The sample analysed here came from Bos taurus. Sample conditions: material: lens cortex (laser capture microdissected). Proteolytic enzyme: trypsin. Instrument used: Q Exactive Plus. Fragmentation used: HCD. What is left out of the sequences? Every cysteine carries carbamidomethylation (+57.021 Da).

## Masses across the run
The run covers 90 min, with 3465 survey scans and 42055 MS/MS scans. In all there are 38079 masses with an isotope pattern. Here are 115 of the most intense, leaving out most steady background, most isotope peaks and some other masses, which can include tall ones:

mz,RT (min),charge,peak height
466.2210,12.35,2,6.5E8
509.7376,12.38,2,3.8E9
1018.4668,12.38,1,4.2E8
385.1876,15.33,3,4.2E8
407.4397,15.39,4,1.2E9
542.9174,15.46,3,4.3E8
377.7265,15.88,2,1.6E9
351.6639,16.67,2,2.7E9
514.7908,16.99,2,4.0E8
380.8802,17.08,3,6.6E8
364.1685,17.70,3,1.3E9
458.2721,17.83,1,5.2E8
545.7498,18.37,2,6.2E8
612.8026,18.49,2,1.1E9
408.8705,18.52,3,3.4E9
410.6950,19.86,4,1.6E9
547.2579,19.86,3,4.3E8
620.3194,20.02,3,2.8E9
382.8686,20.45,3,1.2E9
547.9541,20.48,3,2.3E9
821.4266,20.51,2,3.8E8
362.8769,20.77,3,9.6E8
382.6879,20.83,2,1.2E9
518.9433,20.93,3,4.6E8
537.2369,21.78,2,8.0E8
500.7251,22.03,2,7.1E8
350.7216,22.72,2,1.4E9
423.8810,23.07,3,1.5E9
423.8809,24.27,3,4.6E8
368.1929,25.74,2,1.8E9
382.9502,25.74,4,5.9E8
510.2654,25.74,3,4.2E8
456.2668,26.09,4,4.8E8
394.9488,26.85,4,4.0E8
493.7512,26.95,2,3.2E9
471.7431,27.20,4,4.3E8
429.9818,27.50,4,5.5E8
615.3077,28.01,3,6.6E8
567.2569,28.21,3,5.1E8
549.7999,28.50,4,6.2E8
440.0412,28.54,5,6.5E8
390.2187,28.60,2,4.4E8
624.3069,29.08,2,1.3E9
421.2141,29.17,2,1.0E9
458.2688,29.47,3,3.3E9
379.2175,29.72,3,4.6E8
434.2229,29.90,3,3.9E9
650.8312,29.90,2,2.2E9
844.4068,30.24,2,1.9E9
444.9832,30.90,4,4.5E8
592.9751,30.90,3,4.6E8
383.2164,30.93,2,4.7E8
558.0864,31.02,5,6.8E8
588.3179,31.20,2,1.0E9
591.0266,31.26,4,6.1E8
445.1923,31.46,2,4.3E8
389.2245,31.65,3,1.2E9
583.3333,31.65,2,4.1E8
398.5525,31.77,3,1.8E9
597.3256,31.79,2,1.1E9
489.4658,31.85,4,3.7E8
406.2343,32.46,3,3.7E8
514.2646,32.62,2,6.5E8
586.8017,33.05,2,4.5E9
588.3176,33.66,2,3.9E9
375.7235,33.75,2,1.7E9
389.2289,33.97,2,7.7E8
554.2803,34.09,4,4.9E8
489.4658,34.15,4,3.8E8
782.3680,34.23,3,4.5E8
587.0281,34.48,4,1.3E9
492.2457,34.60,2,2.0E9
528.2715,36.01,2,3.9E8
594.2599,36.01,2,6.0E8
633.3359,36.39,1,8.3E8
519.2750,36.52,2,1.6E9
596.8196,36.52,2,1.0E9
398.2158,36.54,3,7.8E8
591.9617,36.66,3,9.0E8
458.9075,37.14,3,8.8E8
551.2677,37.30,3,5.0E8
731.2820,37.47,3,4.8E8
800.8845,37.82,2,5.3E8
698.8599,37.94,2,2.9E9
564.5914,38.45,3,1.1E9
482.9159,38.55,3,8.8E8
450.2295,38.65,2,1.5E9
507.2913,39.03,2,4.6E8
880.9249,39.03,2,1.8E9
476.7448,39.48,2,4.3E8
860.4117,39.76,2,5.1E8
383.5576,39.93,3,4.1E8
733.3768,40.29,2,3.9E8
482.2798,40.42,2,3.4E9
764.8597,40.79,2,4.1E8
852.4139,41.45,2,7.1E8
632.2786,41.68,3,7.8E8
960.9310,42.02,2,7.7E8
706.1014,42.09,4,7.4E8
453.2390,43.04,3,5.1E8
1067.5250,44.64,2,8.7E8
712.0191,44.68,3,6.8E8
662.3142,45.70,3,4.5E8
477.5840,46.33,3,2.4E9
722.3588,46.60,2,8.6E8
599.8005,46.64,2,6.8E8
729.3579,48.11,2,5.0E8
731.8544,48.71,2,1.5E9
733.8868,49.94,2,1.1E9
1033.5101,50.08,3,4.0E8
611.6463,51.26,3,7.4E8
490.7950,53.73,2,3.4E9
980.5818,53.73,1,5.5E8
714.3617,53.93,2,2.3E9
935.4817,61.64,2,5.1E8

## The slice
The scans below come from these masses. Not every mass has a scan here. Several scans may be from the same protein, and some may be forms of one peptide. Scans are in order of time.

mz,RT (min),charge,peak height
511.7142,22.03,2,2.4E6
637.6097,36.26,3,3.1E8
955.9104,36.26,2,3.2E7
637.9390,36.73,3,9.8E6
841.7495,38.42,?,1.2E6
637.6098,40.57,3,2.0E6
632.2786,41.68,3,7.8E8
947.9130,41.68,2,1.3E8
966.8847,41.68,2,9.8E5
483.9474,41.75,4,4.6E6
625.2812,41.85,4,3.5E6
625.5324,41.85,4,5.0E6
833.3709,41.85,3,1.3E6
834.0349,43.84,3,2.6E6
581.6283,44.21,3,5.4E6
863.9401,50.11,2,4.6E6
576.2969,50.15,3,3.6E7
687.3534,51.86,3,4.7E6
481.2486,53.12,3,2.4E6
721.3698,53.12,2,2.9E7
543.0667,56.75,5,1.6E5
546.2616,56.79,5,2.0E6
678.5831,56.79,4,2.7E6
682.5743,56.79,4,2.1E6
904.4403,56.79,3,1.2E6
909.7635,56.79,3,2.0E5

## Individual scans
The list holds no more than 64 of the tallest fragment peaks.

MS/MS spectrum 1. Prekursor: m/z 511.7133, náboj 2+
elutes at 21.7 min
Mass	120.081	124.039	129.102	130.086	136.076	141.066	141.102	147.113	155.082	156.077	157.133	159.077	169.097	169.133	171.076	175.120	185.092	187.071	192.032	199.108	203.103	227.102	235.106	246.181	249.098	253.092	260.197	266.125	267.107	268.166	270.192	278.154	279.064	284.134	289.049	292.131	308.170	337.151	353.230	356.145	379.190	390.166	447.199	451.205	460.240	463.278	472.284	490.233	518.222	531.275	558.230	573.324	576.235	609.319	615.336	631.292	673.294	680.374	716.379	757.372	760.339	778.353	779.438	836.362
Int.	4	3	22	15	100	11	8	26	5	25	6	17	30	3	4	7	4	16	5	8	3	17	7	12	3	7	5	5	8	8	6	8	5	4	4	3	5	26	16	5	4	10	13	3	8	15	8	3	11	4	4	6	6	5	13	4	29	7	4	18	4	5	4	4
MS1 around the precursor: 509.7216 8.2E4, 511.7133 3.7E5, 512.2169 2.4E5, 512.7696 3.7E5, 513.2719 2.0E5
Peak annotations: 156.077 = y1 +H; 284.134 = y2 +Q; 447.199 = y3 +Y; 673.294 = y5 +PE; 337.151 = y5²⁺; 836.362 = y6 +Y; 187.071 = b2 +GE; 576.235 = b5 +YPE; 266.125 = y2-H2O; 267.107 = y2-NH3; 558.230 = y4-H2O; 159.077 = a2; 390.166 = int EYP; 518.222 = int PEYQ; 136.076 = imm Y
Ranking:
#1 GEYPEYQH | confident
Protein: Gamma-crystallin S (CRYGS, P06504)

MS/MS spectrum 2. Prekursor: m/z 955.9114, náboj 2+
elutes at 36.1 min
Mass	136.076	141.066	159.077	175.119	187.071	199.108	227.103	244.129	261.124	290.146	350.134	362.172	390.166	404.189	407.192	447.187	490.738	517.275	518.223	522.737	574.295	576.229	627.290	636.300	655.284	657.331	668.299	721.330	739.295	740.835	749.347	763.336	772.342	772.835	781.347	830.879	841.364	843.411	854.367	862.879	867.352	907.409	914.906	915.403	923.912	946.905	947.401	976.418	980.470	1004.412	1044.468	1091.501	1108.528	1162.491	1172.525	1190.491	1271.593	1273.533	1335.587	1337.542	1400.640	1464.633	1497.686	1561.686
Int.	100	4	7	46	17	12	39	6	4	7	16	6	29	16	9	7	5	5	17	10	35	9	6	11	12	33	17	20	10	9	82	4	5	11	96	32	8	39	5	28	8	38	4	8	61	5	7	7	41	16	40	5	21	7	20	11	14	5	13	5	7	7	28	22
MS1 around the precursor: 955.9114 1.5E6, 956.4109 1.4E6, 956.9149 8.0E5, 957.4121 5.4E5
Relative to scan 1, the neutral mass is about 888.40 Da heavier. Recurring here: that scan's b2 and b5. Moved by the same mass, divided by the ion's charge: that scan's y1 to 1044.468 (y8 here), y2 to 1172.525 (y9 here), y3 to 1335.587 (y10 here), y5 to 1561.686 (y12 here), y5²⁺ to 781.347 (y12²⁺ here).
Peak annotations: 175.119 = y1 +R; 290.146 = y2 +D; 404.189 = y3 +N; 517.275 = y4 +L; 574.295 = y5 +G; 721.330 = y6 +M(ox); 907.409 = y7 +W; 1044.468 = y8 +H; 522.737 = y8²⁺; 1172.525 = y9 +Q; 1335.587 = y10 +Y; 668.299 = y10²⁺; 1464.633 = y11 +E; 1561.686 = y12 +P; 781.347 = y12²⁺; 862.879 = y13²⁺ +Y; 187.071 = b2 +GE; 350.134 = b3 +Y; 447.187 = b4 +P; 576.229 = b5 +E; 739.295 = b6 +Y; 867.352 = b7 +Q; 1004.412 = b8 +H; 1190.491 = b9 +W; 657.331 = y6-CH4SO; 843.411 = y7-CH4SO; 980.470 = y8-CH4SO; 490.738 = y8-CH4SO²⁺; 1108.528 = y9-CH4SO; 1271.593 = y10-CH4SO; 636.300 = y10-CH4SO²⁺; 1400.640 = y11-CH4SO; 1497.686 = y12-CH4SO; 749.347 = y12-CH4SO²⁺; 772.342 = y12-H2O²⁺; 772.835 = y12-NH3²⁺; 830.879 = y13-CH4SO²⁺; 854.367 = y13-NH3²⁺; 1273.533 = b10-CH4SO; 159.077 = a2; 976.418 = a8; 1162.491 = a9; 923.912 = precursor-CH4SO²⁺; 946.905 = precursor-H2O²⁺; 947.401 = precursor-NH3²⁺; 199.108 = int PE-CO; 227.103 = int PE; 261.124 = int YP; 390.166 = int EYP; 518.223 = int PEYQ; 655.284 = int PEYQH; 841.364 = int PEYQHW; 136.076 = imm Y
Ranking:
#1 GEYPEYQHWM(ox)GLNDR | confident
Protein: Gamma-crystallin S (CRYGS, P06504)

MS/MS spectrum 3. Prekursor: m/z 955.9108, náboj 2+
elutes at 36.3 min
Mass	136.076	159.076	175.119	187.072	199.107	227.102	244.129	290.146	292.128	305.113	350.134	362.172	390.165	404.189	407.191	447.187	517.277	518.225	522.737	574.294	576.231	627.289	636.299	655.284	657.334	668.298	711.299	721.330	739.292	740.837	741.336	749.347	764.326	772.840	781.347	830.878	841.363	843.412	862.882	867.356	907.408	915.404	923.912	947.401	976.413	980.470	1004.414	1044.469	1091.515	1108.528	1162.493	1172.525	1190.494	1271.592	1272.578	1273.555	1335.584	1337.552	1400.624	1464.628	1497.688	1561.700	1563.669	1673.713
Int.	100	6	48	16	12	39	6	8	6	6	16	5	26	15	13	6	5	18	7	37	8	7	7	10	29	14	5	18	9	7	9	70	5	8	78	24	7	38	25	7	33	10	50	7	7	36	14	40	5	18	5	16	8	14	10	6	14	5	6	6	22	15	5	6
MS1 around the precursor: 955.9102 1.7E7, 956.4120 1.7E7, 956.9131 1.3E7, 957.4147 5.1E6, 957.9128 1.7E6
Same precursor as scan 2 and at about the same time. Shared peaks include scan 2's y8, y8²⁺, y9, y10, y10²⁺, y11, y12²⁺ and y13²⁺.
Peak annotations: 175.119 = y1 +R; 290.146 = y2 +D; 404.189 = y3 +N; 517.277 = y4 +L; 574.294 = y5 +G; 721.330 = y6 +M(ox); 907.408 = y7 +W; 1044.469 = y8 +H; 522.737 = y8²⁺; 1172.525 = y9 +Q; 1335.584 = y10 +Y; 668.298 = y10²⁺; 1464.628 = y11 +E; 781.347 = y12²⁺ +P; 862.882 = y13²⁺ +Y; 187.072 = b2 +GE; 350.134 = b3 +Y; 447.187 = b4 +P; 576.231 = b5 +E; 739.292 = b6 +Y; 867.356 = b7 +Q; 1004.414 = b8 +H; 1190.494 = b9 +W; 657.334 = y6-CH4SO; 843.412 = y7-CH4SO; 980.470 = y8-CH4SO; 1108.528 = y9-CH4SO; 1271.592 = y10-CH4SO; 636.299 = y10-CH4SO²⁺; 1497.688 = y12-CH4SO; 749.347 = y12-CH4SO²⁺; 772.840 = y12-NH3²⁺; 830.878 = y13-CH4SO²⁺; 159.076 = a2; 711.299 = a6; 976.413 = a8; 1162.493 = a9; 923.912 = precursor-CH4SO²⁺; 947.401 = precursor-NH3²⁺; 199.107 = int PE-CO; 227.102 = int PE; 292.128 = int YQ; 390.165 = int EYP; 518.225 = int PEYQ; 655.284 = int PEYQH; 841.363 = int PEYQHW; 136.076 = imm Y
Ranking:
#1 GEYPEYQHWM(ox)GLNDR | confident
Protein: Gamma-crystallin S (CRYGS, P06504)

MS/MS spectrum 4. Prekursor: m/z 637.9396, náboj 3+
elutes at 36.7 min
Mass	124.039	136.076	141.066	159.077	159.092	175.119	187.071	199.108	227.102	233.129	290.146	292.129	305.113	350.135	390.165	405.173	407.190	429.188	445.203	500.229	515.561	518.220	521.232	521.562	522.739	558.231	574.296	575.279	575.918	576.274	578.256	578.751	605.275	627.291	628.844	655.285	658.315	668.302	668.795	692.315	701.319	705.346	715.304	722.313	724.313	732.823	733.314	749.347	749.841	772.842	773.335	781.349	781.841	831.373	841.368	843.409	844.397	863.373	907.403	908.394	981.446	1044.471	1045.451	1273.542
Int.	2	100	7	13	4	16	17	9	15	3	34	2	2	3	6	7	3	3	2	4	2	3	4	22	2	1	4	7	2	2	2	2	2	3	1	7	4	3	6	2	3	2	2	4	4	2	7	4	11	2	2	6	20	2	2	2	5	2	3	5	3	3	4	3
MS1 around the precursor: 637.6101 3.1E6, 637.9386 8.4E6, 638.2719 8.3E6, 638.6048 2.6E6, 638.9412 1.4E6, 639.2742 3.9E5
Compared with scan 2, this peptide measures about 0.99 Da heavier. Recurring here: scan 2's b2, b3, y1 and y2. Shifted by that mass: scan 2's y3 to 405.173, y5 to 575.279, y6 to 722.313, y7 to 908.394, y8 to 1045.451.
Peak annotations: 175.119 = y1 +R; 290.146 = y2 +D; 405.173 = y3 +N(deam); 575.279 = y5 +GL; 722.313 = y6 +M(ox); 908.394 = y7 +W; 1045.451 = y8 +H; 668.795 = y10²⁺ +YQ; 733.314 = y11²⁺ +E; 781.841 = y12²⁺ +P; 521.562 = y12³⁺; 863.373 = y13²⁺ +Y; 575.918 = y13³⁺; 187.071 = b2 +GE; 350.135 = b3 +Y; 658.315 = y6-CH4SO; 844.397 = y7-CH4SO; 578.256 = y9-H2O²⁺; 578.751 = y9-NH3²⁺; 701.319 = y11-CH4SO²⁺; 724.313 = y11-H2O²⁺; 749.841 = y12-CH4SO²⁺; 831.373 = y13-CH4SO²⁺; 159.077 = a2; 199.108 = int PE-CO; 227.102 = int PE; 292.129 = int YQ; 390.165 = int EYP; 429.188 = int YQH; 558.231 = int EYQH; 655.285 = int PEYQH; 841.368 = int PEYQHW; 136.076 = imm Y; 159.092 = imm W
Ranking:
#1 GEYPEYQHWM(ox)GLN(deam)DR | confident
Protein: Gamma-crystallin S (CRYGS, P06504)

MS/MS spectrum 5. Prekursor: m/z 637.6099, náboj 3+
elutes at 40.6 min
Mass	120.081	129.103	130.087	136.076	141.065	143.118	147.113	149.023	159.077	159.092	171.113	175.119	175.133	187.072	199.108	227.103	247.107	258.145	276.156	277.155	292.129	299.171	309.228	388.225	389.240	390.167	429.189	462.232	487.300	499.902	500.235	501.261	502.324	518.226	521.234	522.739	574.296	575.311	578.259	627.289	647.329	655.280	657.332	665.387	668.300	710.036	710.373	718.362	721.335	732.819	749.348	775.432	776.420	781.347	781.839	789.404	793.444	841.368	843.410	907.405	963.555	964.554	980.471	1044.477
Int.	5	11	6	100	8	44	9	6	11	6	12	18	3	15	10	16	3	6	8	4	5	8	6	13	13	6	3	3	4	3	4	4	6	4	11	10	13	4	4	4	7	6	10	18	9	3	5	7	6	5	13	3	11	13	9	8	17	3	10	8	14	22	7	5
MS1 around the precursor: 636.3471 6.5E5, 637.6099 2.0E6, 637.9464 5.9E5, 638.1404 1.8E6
Same neutral mass as scan 2, at another charge, but 4 min later. The peaks in common include scan 2's y1, y5, y6, y7, y8, y8²⁺, y10²⁺ and y12²⁺.
Peak annotations: 175.119 = y1 +R; 574.296 = y5; 721.335 = y6 +M(ox); 907.405 = y7 +W; 1044.477 = y8 +H; 522.739 = y8²⁺; 668.300 = y10²⁺ +YQ; 732.819 = y11²⁺ +E; 781.347 = y12²⁺ +P; 521.234 = y12³⁺; 187.072 = b2 +GE; 657.332 = y6-CH4SO; 843.410 = y7-CH4SO; 980.471 = y8-CH4SO; 578.259 = y9-NH3²⁺; 749.348 = y12-CH4SO²⁺; 159.077 = a2; 390.167 = int EYP; 429.189 = int YQH; 518.226 = int PEYQ; 655.280 = int PEYQH; 841.368 = int PEYQHW; 136.076 = imm Y; 159.092 = imm W
Ranking:
#1 GEYPEYQHWM(ox)GLNDR | confident
Protein: Gamma-crystallin S (CRYGS, P06504)

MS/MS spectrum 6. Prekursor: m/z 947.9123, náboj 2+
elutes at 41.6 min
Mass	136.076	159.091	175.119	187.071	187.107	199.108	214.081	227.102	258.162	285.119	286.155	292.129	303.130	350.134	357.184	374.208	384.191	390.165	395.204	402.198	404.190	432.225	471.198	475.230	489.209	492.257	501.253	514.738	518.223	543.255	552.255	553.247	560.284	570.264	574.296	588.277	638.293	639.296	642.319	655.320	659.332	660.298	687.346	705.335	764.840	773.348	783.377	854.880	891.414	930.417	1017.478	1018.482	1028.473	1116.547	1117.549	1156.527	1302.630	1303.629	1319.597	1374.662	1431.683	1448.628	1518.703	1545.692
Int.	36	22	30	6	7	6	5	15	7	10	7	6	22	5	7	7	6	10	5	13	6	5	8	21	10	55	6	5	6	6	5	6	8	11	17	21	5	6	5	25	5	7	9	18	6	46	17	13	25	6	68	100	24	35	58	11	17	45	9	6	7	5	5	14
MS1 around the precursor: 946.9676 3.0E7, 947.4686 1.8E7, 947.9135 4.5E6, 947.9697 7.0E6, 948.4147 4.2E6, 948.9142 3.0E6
Relative to scan 3, the neutral mass is about 16.00 Da lighter. Recurring here: that scan's b2, b3, y1, y3 and y5. Moved by the same mass, divided by the ion's charge: that scan's y6 to 705.335, y7 to 891.414, y8 to 1028.473, y8²⁺ to 514.738, y9 to 1156.527.
Peak annotations: 175.119 = y1 +R; 404.190 = y3 +ND; 574.296 = y5 +GL; 705.335 = y6 +M; 891.414 = y7 +W; 1028.473 = y8 +H; 514.738 = y8²⁺; 1156.527 = y9 +Q; 1319.597 = y10 +Y; 660.298 = y10²⁺; 1448.628 = y11 +E; 1545.692 = y12 +P; 773.348 = y12²⁺; 854.880 = y13²⁺ +Y; 187.071 = b2 +GE; 350.134 = b3 +Y; 764.840 = y12-NH3²⁺; 390.165 = int EYP; 518.223 = int PEYQ; 136.076 = imm Y; 159.091 = imm W
Ranking:
#1 GEYPEYQHWMGLNDR | confident
Protein: Gamma-crystallin S (CRYGS, P06504)

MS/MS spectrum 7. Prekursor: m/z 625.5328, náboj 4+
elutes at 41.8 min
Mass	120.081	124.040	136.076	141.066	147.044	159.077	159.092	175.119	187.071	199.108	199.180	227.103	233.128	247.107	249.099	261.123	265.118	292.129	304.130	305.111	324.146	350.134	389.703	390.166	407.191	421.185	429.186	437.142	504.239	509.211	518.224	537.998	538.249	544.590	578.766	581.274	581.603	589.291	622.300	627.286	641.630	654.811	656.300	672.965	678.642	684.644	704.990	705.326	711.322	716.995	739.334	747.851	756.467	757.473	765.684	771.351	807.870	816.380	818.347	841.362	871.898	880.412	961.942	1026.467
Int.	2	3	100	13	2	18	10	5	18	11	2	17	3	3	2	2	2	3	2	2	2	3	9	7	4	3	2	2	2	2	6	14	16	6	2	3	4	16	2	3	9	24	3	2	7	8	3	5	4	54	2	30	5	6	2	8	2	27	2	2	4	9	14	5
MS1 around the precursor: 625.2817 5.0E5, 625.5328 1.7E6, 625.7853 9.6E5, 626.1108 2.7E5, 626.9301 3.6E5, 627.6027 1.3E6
Peak annotations: 175.119 = y1 +R; 509.211 = y4 +SSC; 622.300 = y5 +L; 389.703 = y6²⁺ +R; 504.239 = y8²⁺ +ND; 589.291 = y10²⁺ +GL; 654.811 = y11²⁺ +M; 747.851 = y12²⁺ +W; 816.380 = y13²⁺ +H; 544.590 = y13³⁺; 880.412 = y14²⁺ +Q; 961.942 = y15²⁺ +Y; 641.630 = y15³⁺; 1026.467 = y16²⁺ +E; 684.644 = y16³⁺; 716.995 = y17³⁺ +P; 537.998 = y17⁴⁺; 771.351 = y18³⁺ +Y; 578.766 = y18⁴⁺; 187.071 = b2 +GE; 350.134 = b3 +Y; 739.334 = y12-NH3²⁺; 807.870 = y13-NH3²⁺; 871.898 = y14-NH3²⁺; 159.077 = a2; 199.108 = int PE-CO; 227.103 = int PE; 233.128 = int YP-CO; 261.123 = int YP; 292.129 = int YQ; 324.146 = int HW; 390.166 = int EYP; 429.186 = int YQH; 518.224 = int PEYQ; 841.362 = int PEYQHW; 136.076 = imm Y; 159.092 = imm W; 538.249 = y17⁴⁺+i
Ranking:
#1 GEYPEYQHWMGLNDRLSSCR selected as M+1 | confident
Protein: Gamma-crystallin S (CRYGS, P06504)

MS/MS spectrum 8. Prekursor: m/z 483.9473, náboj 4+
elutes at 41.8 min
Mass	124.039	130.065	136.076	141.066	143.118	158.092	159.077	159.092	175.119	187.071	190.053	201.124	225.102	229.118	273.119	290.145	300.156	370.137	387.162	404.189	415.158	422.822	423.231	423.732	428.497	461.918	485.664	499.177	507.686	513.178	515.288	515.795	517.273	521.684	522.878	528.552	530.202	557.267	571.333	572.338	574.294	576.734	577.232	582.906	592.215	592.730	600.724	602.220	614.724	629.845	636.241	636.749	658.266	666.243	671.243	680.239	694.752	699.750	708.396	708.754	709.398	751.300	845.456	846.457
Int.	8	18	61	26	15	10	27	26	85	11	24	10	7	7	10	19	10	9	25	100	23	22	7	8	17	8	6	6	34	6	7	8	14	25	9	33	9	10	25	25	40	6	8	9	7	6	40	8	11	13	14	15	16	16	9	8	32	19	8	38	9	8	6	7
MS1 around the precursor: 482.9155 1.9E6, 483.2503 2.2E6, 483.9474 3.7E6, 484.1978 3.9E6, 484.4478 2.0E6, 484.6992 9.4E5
Compared with scan 6, the neutral mass is about 37.95 Da heavier. The peaks in common include scan 6's b2, y1, y3 and y5.
Peak annotations: 175.119 = y1 +R; 290.145 = y2 +D; 404.189 = y3 +N; 517.273 = y4 +L; 574.294 = y5 +G; 528.552 = y12³⁺; 582.906 = y13³⁺ +Y; 187.071 = b2 +GE; 521.684 = b8²⁺; 614.724 = b9²⁺ +W; 680.239 = b10²⁺ +M; 708.754 = b11²⁺ +G; 158.092 = y1-NH3; 273.119 = y2-NH3; 387.162 = y3-NH3; 557.267 = y5-NH3; 671.243 = b10-H2O²⁺; 699.750 = b11-H2O²⁺; 159.077 = a2; 136.076 = imm Y; 159.092 = imm W
Ranking:
#1 GEYPEYQHWMGLNDR + a calcium ion in place of two protons (+37.947 Da) (site open) | probable
Protein: Gamma-crystallin S (CRYGS, P06504)

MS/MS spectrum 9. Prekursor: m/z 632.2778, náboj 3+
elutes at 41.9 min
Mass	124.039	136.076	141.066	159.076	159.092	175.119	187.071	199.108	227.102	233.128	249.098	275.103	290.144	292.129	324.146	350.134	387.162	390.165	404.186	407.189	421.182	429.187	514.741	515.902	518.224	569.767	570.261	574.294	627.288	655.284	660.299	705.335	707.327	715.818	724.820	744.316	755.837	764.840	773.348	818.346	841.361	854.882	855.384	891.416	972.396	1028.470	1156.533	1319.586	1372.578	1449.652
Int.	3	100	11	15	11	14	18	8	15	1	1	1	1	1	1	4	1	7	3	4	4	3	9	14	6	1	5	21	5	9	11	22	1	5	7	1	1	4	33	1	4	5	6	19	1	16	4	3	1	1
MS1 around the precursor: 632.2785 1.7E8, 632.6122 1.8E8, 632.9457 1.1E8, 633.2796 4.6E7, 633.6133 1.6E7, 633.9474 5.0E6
Same neutral mass as scan 6, in a different charge state and at about the same time. Shared peaks include that scan's y7, y8, y8²⁺, y9, y10, y10²⁺, y12²⁺ and y13²⁺.
Peak annotations: 175.119 = y1 +R; 290.144 = y2 +D; 404.186 = y3 +N; 574.294 = y5 +GL; 705.335 = y6 +M; 891.416 = y7 +W; 1028.470 = y8 +H; 514.741 = y8²⁺; 1156.533 = y9 +Q; 1319.586 = y10 +Y; 660.299 = y10²⁺; 724.820 = y11²⁺ +E; 773.348 = y12²⁺ +P; 515.902 = y12³⁺; 854.882 = y13²⁺ +Y; 187.071 = b2 +GE; 350.134 = b3 +Y; 387.162 = y3-NH3; 569.767 = y9-H2O²⁺; 570.261 = y9-NH3²⁺; 715.818 = y11-H2O²⁺; 764.840 = y12-NH3²⁺; 159.076 = a2; 199.108 = int PE-CO; 227.102 = int PE; 292.129 = int YQ; 324.146 = int HW; 390.165 = int EYP; 429.187 = int YQH; 518.224 = int PEYQ; 655.284 = int PEYQH; 841.361 = int PEYQHW; 136.076 = imm Y; 159.092 = imm W; 855.384 = y13²⁺+i
Ranking:
#1 GEYPEYQHWMGLNDR | confident
Protein: Gamma-crystallin S (CRYGS, P06504)

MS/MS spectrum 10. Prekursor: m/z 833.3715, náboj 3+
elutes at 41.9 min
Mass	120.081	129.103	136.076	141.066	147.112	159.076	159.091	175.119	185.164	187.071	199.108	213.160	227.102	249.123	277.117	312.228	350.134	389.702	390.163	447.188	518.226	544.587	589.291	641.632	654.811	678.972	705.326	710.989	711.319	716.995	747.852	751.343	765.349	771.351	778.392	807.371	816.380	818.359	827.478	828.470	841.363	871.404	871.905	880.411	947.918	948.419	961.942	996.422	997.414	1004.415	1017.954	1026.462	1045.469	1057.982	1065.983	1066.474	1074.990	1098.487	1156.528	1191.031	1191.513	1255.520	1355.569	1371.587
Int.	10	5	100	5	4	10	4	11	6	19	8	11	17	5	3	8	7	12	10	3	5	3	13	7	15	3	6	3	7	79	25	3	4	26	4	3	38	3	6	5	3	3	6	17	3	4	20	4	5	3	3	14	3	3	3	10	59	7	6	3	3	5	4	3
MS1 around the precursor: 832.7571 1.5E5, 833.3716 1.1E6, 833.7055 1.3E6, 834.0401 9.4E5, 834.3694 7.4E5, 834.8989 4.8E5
Against scan 9, the neutral mass is about 603.28 Da heavier. Shared peaks include that scan's b2, b3 and y1. Shifted by that mass, divided by the ion's charge: that scan's y8²⁺ to 816.380 (y13²⁺ here), y10²⁺ to 961.942 (y15²⁺ here), y11²⁺ to 1026.462 (y16²⁺ here), y12²⁺ to 1074.990 (y17²⁺ here), y12³⁺ to 716.995 (y17³⁺ here).
Peak annotations: 175.119 = y1 +R; 778.392 = y6; 389.702 = y6²⁺; 589.291 = y10²⁺; 654.811 = y11²⁺ +M; 747.852 = y12²⁺ +W; 816.380 = y13²⁺ +H; 880.411 = y14²⁺ +Q; 961.942 = y15²⁺ +Y; 1026.462 = y16²⁺ +E; 1074.990 = y17²⁺ +P; 716.995 = y17³⁺; 1156.528 = y18²⁺ +Y; 771.351 = y18³⁺; 187.071 = b2 +GE; 350.134 = b3 +Y; 447.188 = b4 +P; 1004.415 = b8; 807.371 = y13-H2O²⁺; 871.404 = y14-H2O²⁺; 871.905 = y14-NH3²⁺; 1017.954 = y16-NH3²⁺; 1065.983 = y17-H2O²⁺; 1066.474 = y17-NH3²⁺; 159.076 = a2; 199.108 = int PE-CO; 227.102 = int PE; 390.163 = int EYP; 518.226 = int PEYQ; 841.363 = int PEYQHW; 136.076 = imm Y; 159.091 = imm W
Ranking:
#1 GEYPEYQHWMGLNDRLSSCR | confident
Protein: Gamma-crystallin S (CRYGS, P06504)

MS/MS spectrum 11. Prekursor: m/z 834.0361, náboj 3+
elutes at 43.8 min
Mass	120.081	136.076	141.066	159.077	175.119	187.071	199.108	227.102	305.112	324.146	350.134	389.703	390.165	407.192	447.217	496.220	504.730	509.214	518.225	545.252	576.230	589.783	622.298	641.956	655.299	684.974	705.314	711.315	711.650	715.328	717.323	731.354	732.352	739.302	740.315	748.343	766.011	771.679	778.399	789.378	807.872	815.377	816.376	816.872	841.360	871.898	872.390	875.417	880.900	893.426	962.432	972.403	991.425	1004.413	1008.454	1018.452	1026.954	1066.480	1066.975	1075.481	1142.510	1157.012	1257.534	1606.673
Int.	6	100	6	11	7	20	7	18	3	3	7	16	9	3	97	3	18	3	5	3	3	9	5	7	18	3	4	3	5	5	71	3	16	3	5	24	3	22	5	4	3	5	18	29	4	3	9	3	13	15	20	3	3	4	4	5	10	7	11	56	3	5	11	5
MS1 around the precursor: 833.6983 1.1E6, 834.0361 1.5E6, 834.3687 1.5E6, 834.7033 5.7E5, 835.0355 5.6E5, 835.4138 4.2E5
Peak annotations: 175.119 = y1 +R; 509.214 = y4 +SSC; 622.298 = y5 +L; 778.399 = y6 +R; 389.703 = y6²⁺; 893.426 = y7 +D; 447.217 = y7²⁺; 1008.454 = y8 +N(deam); 504.730 = y8²⁺; 589.783 = y10²⁺ +GL; 655.299 = y11²⁺ +M; 748.343 = y12²⁺ +W; 816.872 = y13²⁺ +H; 880.900 = y14²⁺ +Q; 962.432 = y15²⁺ +Y; 1026.954 = y16²⁺ +E; 1075.481 = y17²⁺ +P; 717.323 = y17³⁺; 1157.012 = y18²⁺ +Y; 771.679 = y18³⁺; 187.071 = b2 +GE; 350.134 = b3 +Y; 576.230 = b5 +PE; 1004.413 = b8 +YQH; 1606.673 = b13; 875.417 = y7-H2O; 991.425 = y8-NH3; 496.220 = y8-NH3²⁺; 807.872 = y13-H2O²⁺; 871.898 = y14-H2O²⁺; 872.390 = y14-NH3²⁺; 1066.480 = y17-H2O²⁺; 1066.975 = y17-NH3²⁺; 159.077 = a2; 199.108 = int PE-CO; 227.102 = int PE; 324.146 = int HW; 390.165 = int EYP; 518.225 = int PEYQ; 841.360 = int PEYQHW; 136.076 = imm Y
Ranking:
#1 GEYPEYQHWMGLN(deam)DRLSSCR selected as M+1 | probable
Protein: Gamma-crystallin S (CRYGS, P06504)

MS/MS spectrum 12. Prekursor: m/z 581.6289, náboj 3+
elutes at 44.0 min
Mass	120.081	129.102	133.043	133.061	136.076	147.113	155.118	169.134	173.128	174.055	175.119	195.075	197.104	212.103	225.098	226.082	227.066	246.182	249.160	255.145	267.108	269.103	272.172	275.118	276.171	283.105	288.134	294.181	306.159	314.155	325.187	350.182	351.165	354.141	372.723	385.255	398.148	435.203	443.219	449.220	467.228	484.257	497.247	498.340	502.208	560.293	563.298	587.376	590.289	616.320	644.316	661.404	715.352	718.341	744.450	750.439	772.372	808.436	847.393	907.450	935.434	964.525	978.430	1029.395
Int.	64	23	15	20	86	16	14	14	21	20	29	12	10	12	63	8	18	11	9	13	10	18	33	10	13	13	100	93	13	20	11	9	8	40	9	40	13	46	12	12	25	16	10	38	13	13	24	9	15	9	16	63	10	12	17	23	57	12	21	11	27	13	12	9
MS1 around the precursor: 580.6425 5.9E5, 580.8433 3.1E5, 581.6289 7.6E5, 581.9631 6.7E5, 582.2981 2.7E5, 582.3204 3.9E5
Peak annotations: 175.119 = y1 +R; 272.172 = y2 +P; 385.255 = y3 +L; 498.340 = y4 +I; 661.404 = y5 +Y; 808.436 = y6 +M(ox); 497.247 = b4; 644.316 = b5 +F; 715.352 = b6 +A; 772.372 = b7 +G; 935.434 = b8 +Y; 255.145 = y2-NH3; 964.525 = y8-CH4SO; 616.320 = a5; 560.293 = precursor-CH4SO³⁺; 120.081 = imm F; 136.076 = imm Y
Ranking:
#1 ERPNFAGYM(ox)YILPR | confident
Protein: Gamma-crystallin S (CRYGS, P06504)

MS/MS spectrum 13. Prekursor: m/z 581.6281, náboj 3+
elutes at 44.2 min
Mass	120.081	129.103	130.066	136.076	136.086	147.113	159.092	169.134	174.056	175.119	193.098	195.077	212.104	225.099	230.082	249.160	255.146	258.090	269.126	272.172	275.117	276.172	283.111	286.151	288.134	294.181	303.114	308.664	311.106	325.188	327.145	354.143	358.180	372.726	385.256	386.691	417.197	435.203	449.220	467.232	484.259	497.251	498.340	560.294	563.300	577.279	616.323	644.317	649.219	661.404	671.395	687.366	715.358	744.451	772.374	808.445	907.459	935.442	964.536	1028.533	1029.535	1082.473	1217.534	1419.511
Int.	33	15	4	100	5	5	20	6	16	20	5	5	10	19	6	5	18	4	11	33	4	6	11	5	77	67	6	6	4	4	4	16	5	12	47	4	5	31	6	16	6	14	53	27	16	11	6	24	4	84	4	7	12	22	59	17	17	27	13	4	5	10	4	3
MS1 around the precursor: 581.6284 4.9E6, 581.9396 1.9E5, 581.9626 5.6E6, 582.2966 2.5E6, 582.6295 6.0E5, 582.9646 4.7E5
The same precursor as scan 12 and at about the same time. Shared peaks include that scan's b7, b8, y1, y2, y3, y4, y5 and y6.
Peak annotations: 175.119 = y1 +R; 272.172 = y2 +P; 385.256 = y3 +L; 498.340 = y4 +I; 661.404 = y5 +Y; 808.445 = y6 +M(ox); 1028.533 = y8 +GY; 286.151 = b2 +ER; 497.251 = b4 +PN; 644.317 = b5 +F; 715.358 = b6 +A; 358.180 = b6²⁺; 772.374 = b7 +G; 386.691 = b7²⁺; 935.442 = b8 +Y; 1082.473 = b9 +M(ox); 255.146 = y2-NH3; 269.126 = b2-NH3; 616.323 = a5; 560.294 = precursor-CH4SO³⁺; 212.104 = int PN; 283.111 = int YM(ox)-CO; 311.106 = int YM(ox); 120.081 = imm F; 136.076 = imm Y; 1029.535 = y8+i
Ranking:
#1 ERPNFAGYM(ox)YILPR | confident
Protein: Gamma-crystallin S (CRYGS, P06504)

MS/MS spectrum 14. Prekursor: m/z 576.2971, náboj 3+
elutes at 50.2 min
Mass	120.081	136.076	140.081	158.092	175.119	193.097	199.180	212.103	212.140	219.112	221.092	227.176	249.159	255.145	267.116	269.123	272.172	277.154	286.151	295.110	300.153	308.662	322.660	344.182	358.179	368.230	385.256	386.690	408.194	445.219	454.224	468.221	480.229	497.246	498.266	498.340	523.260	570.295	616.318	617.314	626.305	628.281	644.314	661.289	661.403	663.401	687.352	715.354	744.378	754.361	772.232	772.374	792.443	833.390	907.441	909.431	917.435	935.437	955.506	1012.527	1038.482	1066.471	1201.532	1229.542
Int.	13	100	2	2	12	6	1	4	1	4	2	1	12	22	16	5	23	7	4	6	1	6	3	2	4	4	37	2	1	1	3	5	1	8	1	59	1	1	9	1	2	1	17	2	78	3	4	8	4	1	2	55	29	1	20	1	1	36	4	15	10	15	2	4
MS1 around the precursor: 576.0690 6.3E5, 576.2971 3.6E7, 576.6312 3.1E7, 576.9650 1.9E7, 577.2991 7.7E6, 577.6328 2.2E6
Relative to scan 13, the neutral mass is about 15.99 Da lighter. Shared peaks include scan 13's b7, b7²⁺, b8, y1, y2, y3, y4 and y5. Shifted by that mass: that scan's b9 to 1066.471, y6 to 792.443, y8 to 1012.527.
Peak annotations: 175.119 = y1 +R; 272.172 = y2 +P; 385.256 = y3 +L; 498.340 = y4 +I; 661.403 = y5 +Y; 792.443 = y6 +M; 955.506 = y7 +Y; 1012.527 = y8 +G; 286.151 = b2 +ER; 497.246 = b4 +PN; 644.314 = b5 +F; 322.660 = b5²⁺; 715.354 = b6 +A; 358.179 = b6²⁺; 772.374 = b7 +G; 386.690 = b7²⁺; 935.437 = b8 +Y; 468.221 = b8²⁺; 1066.471 = b9 +M; 1229.542 = b10 +Y; 158.092 = y1-NH3; 255.145 = y2-NH3; 368.230 = y3-NH3; 269.123 = b2-NH3; 626.305 = b5-H2O; 754.361 = b7-H2O; 616.318 = a5; 687.352 = a6; 744.378 = a7; 907.441 = a8; 1038.482 = a9; 570.295 = precursor-H2O³⁺; 193.097 = int GY-CO; 199.180 = int IL-CO; 212.103 = int PN; 219.112 = int FA; 221.092 = int GY; 227.176 = int IL; 249.159 = int YI-CO; 267.116 = int YM-CO; 277.154 = int YI; 295.110 = int YM; 408.194 = int MYI; 120.081 = imm F; 136.076 = imm Y
Ranking:
#1 ERPNFAGYMYILPR | confident
Protein: Gamma-crystallin S (CRYGS, P06504)

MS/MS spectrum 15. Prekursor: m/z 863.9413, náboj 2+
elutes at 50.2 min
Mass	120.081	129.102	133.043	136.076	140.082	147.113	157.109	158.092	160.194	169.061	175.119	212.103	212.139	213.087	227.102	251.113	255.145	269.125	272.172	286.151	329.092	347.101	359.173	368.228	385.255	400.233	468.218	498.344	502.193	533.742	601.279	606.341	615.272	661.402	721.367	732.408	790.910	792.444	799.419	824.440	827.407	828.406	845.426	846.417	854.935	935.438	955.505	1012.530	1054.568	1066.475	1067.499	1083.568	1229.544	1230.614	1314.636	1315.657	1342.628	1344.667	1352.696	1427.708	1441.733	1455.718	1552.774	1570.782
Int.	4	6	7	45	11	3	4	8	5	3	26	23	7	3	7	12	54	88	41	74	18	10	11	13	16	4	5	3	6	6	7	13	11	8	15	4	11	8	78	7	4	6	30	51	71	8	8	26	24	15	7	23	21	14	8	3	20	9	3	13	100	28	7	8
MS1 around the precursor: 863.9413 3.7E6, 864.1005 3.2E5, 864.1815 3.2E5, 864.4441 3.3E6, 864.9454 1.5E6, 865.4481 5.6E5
The same neutral mass as scan 14, in a different charge state and at about the same time. The peaks in common include that scan's y1, y2, y3, y4, y5, y6, y7 and y8.
Peak annotations: 175.119 = y1 +R; 272.172 = y2 +P; 385.255 = y3 +L; 498.344 = y4 +I; 661.402 = y5 +Y; 792.444 = y6 +M; 955.505 = y7 +Y; 1012.530 = y8 +G; 1083.568 = y9 +A; 1344.667 = y11 +NF; 1441.733 = y12 +P; 721.367 = y12²⁺; 799.419 = y13²⁺ +R; 286.151 = b2 +ER; 935.438 = b8; 468.218 = b8²⁺; 1066.475 = b9 +M; 533.742 = b9²⁺; 1229.544 = b10 +Y; 615.272 = b10²⁺; 1342.628 = b11 +I; 1455.718 = b12 +L; 1552.774 = b13 +P; 157.109 = y1-H2O; 158.092 = y1-NH3; 255.145 = y2-NH3; 368.228 = y3-NH3; 790.910 = y13-NH3²⁺; 269.125 = b2-NH3; 1314.636 = a11; 1427.708 = a12; 854.935 = precursor-H2O²⁺; 212.103 = int PN; 359.173 = int PNF; 120.081 = imm F; 136.076 = imm Y
Ranking:
#1 ERPNFAGYMYILPR | confident
Protein: Gamma-crystallin S (CRYGS, P06504)

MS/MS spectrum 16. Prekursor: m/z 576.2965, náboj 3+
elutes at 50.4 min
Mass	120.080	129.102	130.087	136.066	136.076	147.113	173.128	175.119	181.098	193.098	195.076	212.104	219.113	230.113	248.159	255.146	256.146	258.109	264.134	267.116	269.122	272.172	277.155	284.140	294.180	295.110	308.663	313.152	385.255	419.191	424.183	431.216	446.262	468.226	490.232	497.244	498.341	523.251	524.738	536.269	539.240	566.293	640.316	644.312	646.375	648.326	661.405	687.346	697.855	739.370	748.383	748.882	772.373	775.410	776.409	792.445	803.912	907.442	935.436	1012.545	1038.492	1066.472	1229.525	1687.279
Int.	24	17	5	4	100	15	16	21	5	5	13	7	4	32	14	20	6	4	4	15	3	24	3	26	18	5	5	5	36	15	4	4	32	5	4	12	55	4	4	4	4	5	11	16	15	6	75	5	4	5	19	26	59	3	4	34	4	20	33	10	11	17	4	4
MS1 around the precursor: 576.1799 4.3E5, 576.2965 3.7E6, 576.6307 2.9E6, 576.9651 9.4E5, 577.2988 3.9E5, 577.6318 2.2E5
The same neutral mass as scan 15, in a different charge state and at about the same time. Shared peaks include scan 15's b10, y1, y2, y3, y4, y5, y6 and y8.
Peak annotations: 175.119 = y1 +R; 272.172 = y2 +P; 385.255 = y3 +L; 498.341 = y4 +I; 661.405 = y5 +Y; 792.445 = y6 +M; 1012.545 = y8 +GY; 497.244 = b4; 644.312 = b5 +F; 772.373 = b7 +AG; 935.436 = b8 +Y; 468.226 = b8²⁺; 1066.472 = b9 +M; 1229.525 = b10 +Y; 255.146 = y2-NH3; 775.410 = y6-NH3; 269.122 = b2-NH3; 524.738 = b9-H2O²⁺; 907.442 = a8; 212.104 = int PN; 219.113 = int FA; 267.116 = int YM-CO; 277.155 = int YI; 295.110 = int YM; 120.080 = imm F; 136.076 = imm Y
Ranking:
#1 ERPNFAGYMYILPR | confident
Protein: Gamma-crystallin S (CRYGS, P06504)

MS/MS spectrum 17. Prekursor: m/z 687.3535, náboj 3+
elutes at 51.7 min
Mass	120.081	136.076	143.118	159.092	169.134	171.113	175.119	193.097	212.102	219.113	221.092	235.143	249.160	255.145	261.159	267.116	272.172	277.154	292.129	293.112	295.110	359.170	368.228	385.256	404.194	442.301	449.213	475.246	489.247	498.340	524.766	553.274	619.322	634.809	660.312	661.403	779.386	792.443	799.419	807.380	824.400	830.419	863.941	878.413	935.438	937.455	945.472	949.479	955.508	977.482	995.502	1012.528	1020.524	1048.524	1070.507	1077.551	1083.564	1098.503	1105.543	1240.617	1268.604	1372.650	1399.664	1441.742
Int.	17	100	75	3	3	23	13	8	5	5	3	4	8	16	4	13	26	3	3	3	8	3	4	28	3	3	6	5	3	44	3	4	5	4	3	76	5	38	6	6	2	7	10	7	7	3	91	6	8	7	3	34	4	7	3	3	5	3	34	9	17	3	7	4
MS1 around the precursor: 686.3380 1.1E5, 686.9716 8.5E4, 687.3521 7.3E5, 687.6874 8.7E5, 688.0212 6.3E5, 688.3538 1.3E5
Against scan 14, this peptide measures about 333.17 Da heavier. Recurring here: that scan's y1, y2, y3, y4, y5, y6, y7 and y8. Shifted by that mass, divided by the ion's charge: that scan's b2 to 619.322 (b5 here), b4 to 830.419 (b7 here), b5 to 977.482 (b8 here), b5²⁺ to 489.247 (b8²⁺ here), b6 to 1048.524 (b9 here).
Peak annotations: 175.119 = y1 +R; 272.172 = y2 +P; 385.256 = y3 +L; 498.340 = y4 +I; 661.403 = y5 +Y; 792.443 = y6 +M; 955.508 = y7 +Y; 1012.528 = y8 +G; 1083.564 = y9 +A; 1441.742 = y12 +PNF; 799.419 = y13²⁺ +R; 863.941 = y14²⁺ +E; 945.472 = y15²⁺ +Y; 171.113 = b2 +AV; 619.322 = b5 +YER; 830.419 = b7 +PN; 977.482 = b8 +F; 489.247 = b8²⁺; 1048.524 = b9 +A; 524.766 = b9²⁺; 1105.543 = b10 +G; 553.274 = b10²⁺; 1268.604 = b11 +Y; 634.809 = b11²⁺; 255.145 = y2-NH3; 368.228 = y3-NH3; 995.502 = y8-NH3; 143.118 = a2; 1020.524 = a9; 1077.551 = a10; 1240.617 = a11; 193.097 = int GY-CO; 212.102 = int PN; 219.113 = int FA; 221.092 = int GY; 249.160 = int YI-CO; 267.116 = int YM-CO; 277.154 = int YI; 292.129 = int AGY; 293.112 = int YE; 295.110 = int YM; 359.170 = int PNF; 449.213 = int YER; 120.081 = imm F; 136.076 = imm Y
Ranking:
#1 AVYERPNFAGYMYILPR | confident
Protein: Gamma-crystallin S (CRYGS, P06504)

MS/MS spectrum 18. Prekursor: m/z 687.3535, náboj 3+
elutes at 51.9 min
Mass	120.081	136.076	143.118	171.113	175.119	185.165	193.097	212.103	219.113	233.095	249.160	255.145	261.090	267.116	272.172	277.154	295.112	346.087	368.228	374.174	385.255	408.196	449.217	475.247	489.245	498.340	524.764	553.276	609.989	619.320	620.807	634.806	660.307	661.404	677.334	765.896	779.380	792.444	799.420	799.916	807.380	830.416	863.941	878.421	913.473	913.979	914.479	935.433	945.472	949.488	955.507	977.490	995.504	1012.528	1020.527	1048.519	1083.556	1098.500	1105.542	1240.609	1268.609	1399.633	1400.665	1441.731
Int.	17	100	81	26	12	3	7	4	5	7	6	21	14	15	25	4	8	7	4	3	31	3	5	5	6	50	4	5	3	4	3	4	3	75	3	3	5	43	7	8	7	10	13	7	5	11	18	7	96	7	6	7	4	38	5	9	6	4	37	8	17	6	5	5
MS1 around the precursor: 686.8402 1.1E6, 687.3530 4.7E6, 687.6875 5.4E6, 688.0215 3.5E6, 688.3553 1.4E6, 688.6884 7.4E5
Same precursor as scan 17 and at about the same time. The peaks in common include that scan's y6, y7, y8, y9, y12, y13²⁺, y14²⁺ and y15²⁺.
Peak annotations: 175.119 = y1 +R; 272.172 = y2 +P; 385.255 = y3 +L; 498.340 = y4 +I; 661.404 = y5 +Y; 792.444 = y6 +M; 955.507 = y7 +Y; 1012.528 = y8 +G; 1083.556 = y9 +A; 1441.731 = y12 +PNF; 799.420 = y13²⁺ +R; 863.941 = y14²⁺ +E; 945.472 = y15²⁺ +Y; 171.113 = b2 +AV; 619.320 = b5 +YER; 830.416 = b7 +PN; 977.490 = b8 +F; 489.245 = b8²⁺; 1048.519 = b9 +A; 524.764 = b9²⁺; 1105.542 = b10 +G; 553.276 = b10²⁺; 1268.609 = b11 +Y; 634.806 = b11²⁺; 255.145 = y2-NH3; 368.228 = y3-NH3; 995.504 = y8-NH3; 143.118 = a2; 949.488 = a8; 1020.527 = a9; 1240.609 = a11; 212.103 = int PN; 219.113 = int FA; 249.160 = int YI-CO; 267.116 = int YM-CO; 277.154 = int YI; 295.112 = int YM; 408.196 = int MYI; 449.217 = int YER; 120.081 = imm F; 136.076 = imm Y; 799.916 = y13²⁺+i
Ranking:
#1 AVYERPNFAGYMYILPR | confident
Protein: Gamma-crystallin S (CRYGS, P06504)

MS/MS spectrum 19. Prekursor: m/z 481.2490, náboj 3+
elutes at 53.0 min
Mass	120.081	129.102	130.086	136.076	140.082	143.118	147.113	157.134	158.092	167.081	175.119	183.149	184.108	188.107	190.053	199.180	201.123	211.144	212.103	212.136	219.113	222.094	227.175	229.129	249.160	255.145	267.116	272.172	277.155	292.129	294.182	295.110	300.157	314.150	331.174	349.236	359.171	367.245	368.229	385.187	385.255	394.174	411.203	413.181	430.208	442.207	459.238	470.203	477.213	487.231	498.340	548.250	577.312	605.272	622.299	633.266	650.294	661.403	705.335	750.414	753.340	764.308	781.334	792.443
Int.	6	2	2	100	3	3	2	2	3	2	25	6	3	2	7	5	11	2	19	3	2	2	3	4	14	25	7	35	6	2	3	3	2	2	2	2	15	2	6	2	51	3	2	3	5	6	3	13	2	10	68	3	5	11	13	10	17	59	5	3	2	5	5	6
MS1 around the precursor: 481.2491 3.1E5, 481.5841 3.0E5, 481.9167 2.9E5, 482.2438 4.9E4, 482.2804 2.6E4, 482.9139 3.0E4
Against scan 16, the neutral mass is about 285.14 Da lighter. Recurring here: that scan's y1, y2, y3, y4, y5 and y6. Moved by the same mass: scan 16's b4 to 212.103 (b2 here), b5 to 359.171 (b3 here), b7 to 487.231 (b5 here), b8 to 650.294 (b6 here), b9 to 781.334 (b7 here).
Peak annotations: 175.119 = y1 +R; 272.172 = y2 +P; 385.255 = y3 +L; 498.340 = y4 +I; 661.403 = y5 +Y; 792.443 = y6 +M; 212.103 = b2 +PN; 359.171 = b3 +F; 430.208 = b4 +A; 487.231 = b5 +G; 650.294 = b6 +Y; 781.334 = b7 +M; 158.092 = y1-NH3; 255.145 = y2-NH3; 367.245 = y3-H2O; 368.229 = y3-NH3; 413.181 = b4-NH3; 470.203 = b5-NH3; 633.266 = b6-NH3; 764.308 = b7-NH3; 184.108 = a2; 331.174 = a3; 459.238 = a5; 622.299 = a6; 753.340 = a7; 183.149 = int LP-CO; 199.180 = int IL-CO; 211.144 = int LP; 219.113 = int FA; 227.175 = int IL; 249.160 = int YI-CO; 267.116 = int YM-CO; 277.155 = int YI; 292.129 = int AGY; 295.110 = int YM; 120.081 = imm F; 136.076 = imm Y
Ranking:
#1 PNFAGYMYILPR | confident
Protein: Gamma-crystallin S (CRYGS, P06504)

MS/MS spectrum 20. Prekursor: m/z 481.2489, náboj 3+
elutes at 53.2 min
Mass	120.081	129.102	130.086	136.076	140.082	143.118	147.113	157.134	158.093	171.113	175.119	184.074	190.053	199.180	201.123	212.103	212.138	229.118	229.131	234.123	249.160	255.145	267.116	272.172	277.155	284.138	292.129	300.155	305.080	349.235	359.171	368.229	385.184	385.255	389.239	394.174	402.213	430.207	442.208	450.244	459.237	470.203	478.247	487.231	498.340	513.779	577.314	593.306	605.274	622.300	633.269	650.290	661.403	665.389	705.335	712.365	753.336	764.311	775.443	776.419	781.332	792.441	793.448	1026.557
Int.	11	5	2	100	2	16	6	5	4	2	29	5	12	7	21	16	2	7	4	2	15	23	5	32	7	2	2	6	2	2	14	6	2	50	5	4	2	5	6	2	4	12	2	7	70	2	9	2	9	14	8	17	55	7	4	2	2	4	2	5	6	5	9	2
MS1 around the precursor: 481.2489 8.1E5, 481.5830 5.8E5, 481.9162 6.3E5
The same precursor as scan 19 and at about the same time. Shared peaks include scan 19's b6, b7, y1, y2, y3, y4, y5 and y6.
Peak annotations: 175.119 = y1 +R; 272.172 = y2 +P; 385.255 = y3 +L; 498.340 = y4 +I; 661.403 = y5 +Y; 792.441 = y6 +M; 212.103 = b2 +PN; 359.171 = b3 +F; 430.207 = b4 +A; 487.231 = b5 +G; 650.290 = b6 +Y; 781.332 = b7 +M; 158.093 = y1-NH3; 255.145 = y2-NH3; 368.229 = y3-NH3; 470.203 = b5-NH3; 633.269 = b6-NH3; 764.311 = b7-NH3; 402.213 = a4; 459.237 = a5; 622.300 = a6; 753.336 = a7; 249.160 = int YI-CO; 277.155 = int YI; 292.129 = int AGY; 120.081 = imm F; 136.076 = imm Y
Ranking:
#1 PNFAGYMYILPR | confident
Protein: Gamma-crystallin S (CRYGS, P06504)

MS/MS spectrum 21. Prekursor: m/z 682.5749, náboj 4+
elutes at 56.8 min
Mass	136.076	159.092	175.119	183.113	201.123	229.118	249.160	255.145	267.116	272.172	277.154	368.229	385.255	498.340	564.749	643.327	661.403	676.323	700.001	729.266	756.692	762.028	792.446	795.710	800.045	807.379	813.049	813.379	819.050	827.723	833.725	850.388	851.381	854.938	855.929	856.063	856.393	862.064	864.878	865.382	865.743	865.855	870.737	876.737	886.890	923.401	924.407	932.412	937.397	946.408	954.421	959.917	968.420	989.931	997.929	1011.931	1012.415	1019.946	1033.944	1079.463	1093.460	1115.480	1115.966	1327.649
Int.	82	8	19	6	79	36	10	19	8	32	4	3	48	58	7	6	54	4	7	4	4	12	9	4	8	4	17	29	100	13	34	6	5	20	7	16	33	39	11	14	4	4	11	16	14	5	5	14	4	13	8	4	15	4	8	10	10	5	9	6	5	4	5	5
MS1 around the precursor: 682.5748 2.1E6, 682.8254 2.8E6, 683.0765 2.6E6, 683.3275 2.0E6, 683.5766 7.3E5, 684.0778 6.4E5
Relative to scan 17, the neutral mass is about 667.23 Da heavier. Shared peaks include scan 17's y1, y2, y3, y4, y5 and y6. Moved by the same mass, divided by the ion's charge: scan 17's b10²⁺ to 886.890 (b16²⁺ here), b11²⁺ to 968.420 (b17²⁺ here).
Peak annotations: 175.119 = y1 +R; 272.172 = y2 +P; 385.255 = y3 +L; 498.340 = y4 +I; 661.403 = y5 +Y; 792.446 = y6 +M; 676.323 = y16³⁺; 700.001 = y17³⁺ +A; 762.028 = y18³⁺ +W; 795.710 = y19³⁺ +T; 833.725 = y21³⁺ +GG; 876.737 = y22³⁺ +E; 229.118 = b2 +VE; 886.890 = b16²⁺; 968.420 = b17²⁺ +Y; 1033.944 = b18²⁺ +M; 1115.480 = b19²⁺ +Y; 255.145 = y2-NH3; 368.229 = y3-NH3; 1327.649 = y11-NH3; 201.123 = a2; 249.160 = int YI-CO; 277.154 = int YI; 136.076 = imm Y; 159.092 = imm W
Ranking:
#1 VEGGTWAVYERPNFAGYMYILPR and a calcium ion in place of two protons (+37.947 Da), position not fixed by the fragments | probable
Protein: Gamma-crystallin S (CRYGS, P06504)

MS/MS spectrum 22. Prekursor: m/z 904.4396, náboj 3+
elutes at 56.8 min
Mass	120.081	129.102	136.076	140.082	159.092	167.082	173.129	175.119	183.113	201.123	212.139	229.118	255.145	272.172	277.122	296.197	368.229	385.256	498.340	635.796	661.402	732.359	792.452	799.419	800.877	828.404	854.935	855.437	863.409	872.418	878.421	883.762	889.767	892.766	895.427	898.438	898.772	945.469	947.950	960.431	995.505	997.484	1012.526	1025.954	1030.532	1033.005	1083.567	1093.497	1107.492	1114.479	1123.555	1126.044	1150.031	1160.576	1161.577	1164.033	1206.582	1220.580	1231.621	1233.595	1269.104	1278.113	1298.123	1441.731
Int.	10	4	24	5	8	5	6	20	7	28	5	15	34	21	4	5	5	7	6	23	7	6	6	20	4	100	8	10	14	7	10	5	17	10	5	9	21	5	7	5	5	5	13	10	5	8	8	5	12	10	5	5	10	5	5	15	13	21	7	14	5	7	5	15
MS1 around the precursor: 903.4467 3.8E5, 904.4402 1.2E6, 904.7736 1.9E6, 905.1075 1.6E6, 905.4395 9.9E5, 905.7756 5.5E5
Compared with scan 21, this peptide measures about 15.97 Da lighter. Recurring here: scan 21's y1, y2, y3, y4, y5 and y6. Moved by the same mass, divided by the ion's charge: that scan's b17²⁺ to 960.431, b18²⁺ to 1025.954, b19²⁺ to 1107.492.
Peak annotations: 175.119 = y1 +R; 272.172 = y2 +P; 385.256 = y3 +L; 498.340 = y4 +I; 661.402 = y5 +Y; 792.452 = y6 +M; 1012.526 = y8 +GY; 1083.567 = y9 +A; 1441.731 = y12 +PNF; 799.419 = y13²⁺ +R; 945.469 = y15²⁺ +YE; 1030.532 = y17²⁺ +AV; 1123.555 = y18²⁺ +W; 1114.479 = b10; 635.796 = b11²⁺ +R; 960.431 = b17²⁺; 1025.954 = b18²⁺ +M; 1107.492 = b19²⁺ +Y; 1164.033 = b20²⁺ +I; 1220.580 = b21²⁺ +L; 1269.104 = b22²⁺ +P; 255.145 = y2-NH3; 368.229 = y3-NH3; 995.505 = y8-NH3; 854.935 = y14-H2O²⁺; 855.437 = y14-NH3²⁺; 1298.123 = y22-NH3²⁺; 898.438 = precursor-H2O³⁺; 898.772 = precursor-NH3³⁺; 120.081 = imm F; 136.076 = imm Y; 159.092 = imm W
Ranking:
#1 VEGGTWAVYERPNFAGYMYILPR and a sodium ion in place of a proton (+21.982 Da), position not fixed by the fragments | probable
Protein: Gamma-crystallin S (CRYGS, P06504)

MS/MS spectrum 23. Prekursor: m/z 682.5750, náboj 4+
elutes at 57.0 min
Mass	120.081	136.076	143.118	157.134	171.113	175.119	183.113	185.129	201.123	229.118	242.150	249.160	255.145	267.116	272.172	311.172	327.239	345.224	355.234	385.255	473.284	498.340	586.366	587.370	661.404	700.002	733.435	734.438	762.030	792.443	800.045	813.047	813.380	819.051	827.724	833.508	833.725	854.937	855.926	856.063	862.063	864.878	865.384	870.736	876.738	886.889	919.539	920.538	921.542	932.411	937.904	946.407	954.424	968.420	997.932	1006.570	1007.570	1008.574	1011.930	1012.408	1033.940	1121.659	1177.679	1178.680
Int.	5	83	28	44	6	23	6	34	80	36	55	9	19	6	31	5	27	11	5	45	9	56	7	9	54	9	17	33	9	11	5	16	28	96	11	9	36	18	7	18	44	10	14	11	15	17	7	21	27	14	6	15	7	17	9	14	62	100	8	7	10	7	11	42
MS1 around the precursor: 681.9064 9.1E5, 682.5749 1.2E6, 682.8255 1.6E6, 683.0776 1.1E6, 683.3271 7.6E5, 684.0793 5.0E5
Same precursor as scan 21 and at about the same time. Recurring here: scan 21's y3, y4, y5, y6, y17³⁺, y18³⁺, y21³⁺ and y22³⁺.
Peak annotations: 175.119 = y1 +R; 272.172 = y2 +P; 385.255 = y3 +L; 498.340 = y4 +I; 661.404 = y5 +Y; 792.443 = y6 +M; 700.002 = y17³⁺; 762.030 = y18³⁺ +W; 833.725 = y21³⁺ +GGT; 876.738 = y22³⁺ +E; 229.118 = b2 +VE; 886.889 = b16²⁺; 968.420 = b17²⁺ +Y; 1033.940 = b18²⁺ +M; 255.145 = y2-NH3; 201.123 = a2; 120.081 = imm F; 136.076 = imm Y
Ranking:
#1 VEGGTWAVYERPNFAGYMYILPR, carrying a calcium ion in place of two protons (+37.947 Da) at an undetermined site | probable
Protein: Gamma-crystallin S (CRYGS, P06504)

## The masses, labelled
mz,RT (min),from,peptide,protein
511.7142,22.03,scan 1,GEYPEYQH,CRYGS
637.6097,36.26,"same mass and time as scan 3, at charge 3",GEYPEYQHWM(ox)GLNDR,CRYGS
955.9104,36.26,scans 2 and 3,GEYPEYQHWM(ox)GLNDR,CRYGS
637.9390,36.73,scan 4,GEYPEYQHWM(ox)GLN(deam)DR,CRYGS
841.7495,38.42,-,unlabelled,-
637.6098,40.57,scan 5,GEYPEYQHWM(ox)GLNDR,CRYGS
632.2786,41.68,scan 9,GEYPEYQHWMGLNDR,CRYGS
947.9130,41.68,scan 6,GEYPEYQHWMGLNDR,CRYGS
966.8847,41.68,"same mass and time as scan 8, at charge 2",GEYPEYQHWMGLNDR + a calcium ion in place of two protons (+37.947 Da) (site open),CRYGS
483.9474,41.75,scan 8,"GEYPEYQHWMGLNDR and a calcium ion in place of two protons (+37.947 Da), position not fixed by the fragments",CRYGS
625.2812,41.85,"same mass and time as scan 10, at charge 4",GEYPEYQHWMGLNDRLSSCR,CRYGS
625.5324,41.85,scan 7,GEYPEYQHWMGLNDRLSSCR selected as M+1,CRYGS
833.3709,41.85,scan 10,GEYPEYQHWMGLNDRLSSCR,CRYGS
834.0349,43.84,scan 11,GEYPEYQHWMGLN(deam)DRLSSCR selected as M+1,CRYGS
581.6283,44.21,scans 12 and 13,ERPNFAGYM(ox)YILPR,CRYGS
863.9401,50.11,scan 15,ERPNFAGYMYILPR,CRYGS
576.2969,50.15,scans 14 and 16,ERPNFAGYMYILPR,CRYGS
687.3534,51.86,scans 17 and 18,AVYERPNFAGYMYILPR,CRYGS
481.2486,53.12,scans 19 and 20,PNFAGYMYILPR,CRYGS
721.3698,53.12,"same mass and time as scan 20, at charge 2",PNFAGYMYILPR,CRYGS
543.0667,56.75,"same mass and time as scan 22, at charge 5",VEGGTWAVYERPNFAGYMYILPR with a sodium ion in place of a proton (+21.982 Da) (unlocalised),CRYGS
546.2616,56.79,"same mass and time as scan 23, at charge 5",VEGGTWAVYERPNFAGYMYILPR with a calcium ion in place of two protons (+37.947 Da) (unlocalised),CRYGS
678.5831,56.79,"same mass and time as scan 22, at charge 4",VEGGTWAVYERPNFAGYMYILPR + a sodium ion in place of a proton (+21.982 Da) (site open),CRYGS
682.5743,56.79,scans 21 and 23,"VEGGTWAVYERPNFAGYMYILPR plus a calcium ion in place of two protons (+37.947 Da), site not determined",CRYGS
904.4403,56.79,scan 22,VEGGTWAVYERPNFAGYMYILPR with a sodium ion in place of a proton (+21.982 Da) (unlocalised),CRYGS
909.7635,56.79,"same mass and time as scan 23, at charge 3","VEGGTWAVYERPNFAGYMYILPR plus a calcium ion in place of two protons (+37.947 Da), site not determined",CRYGS

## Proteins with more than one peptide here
- Scans 1, 2, 3, 4, 5, 6, 7, 8, 9, 10, 11, 12, 13, 14, 15, 16, 17, 18, 19, 20, 21, 22 and 23: 7 peptides of Gamma-crystallin S (CRYGS, P06504). These scans cover residues 42-84 of its 178 residues.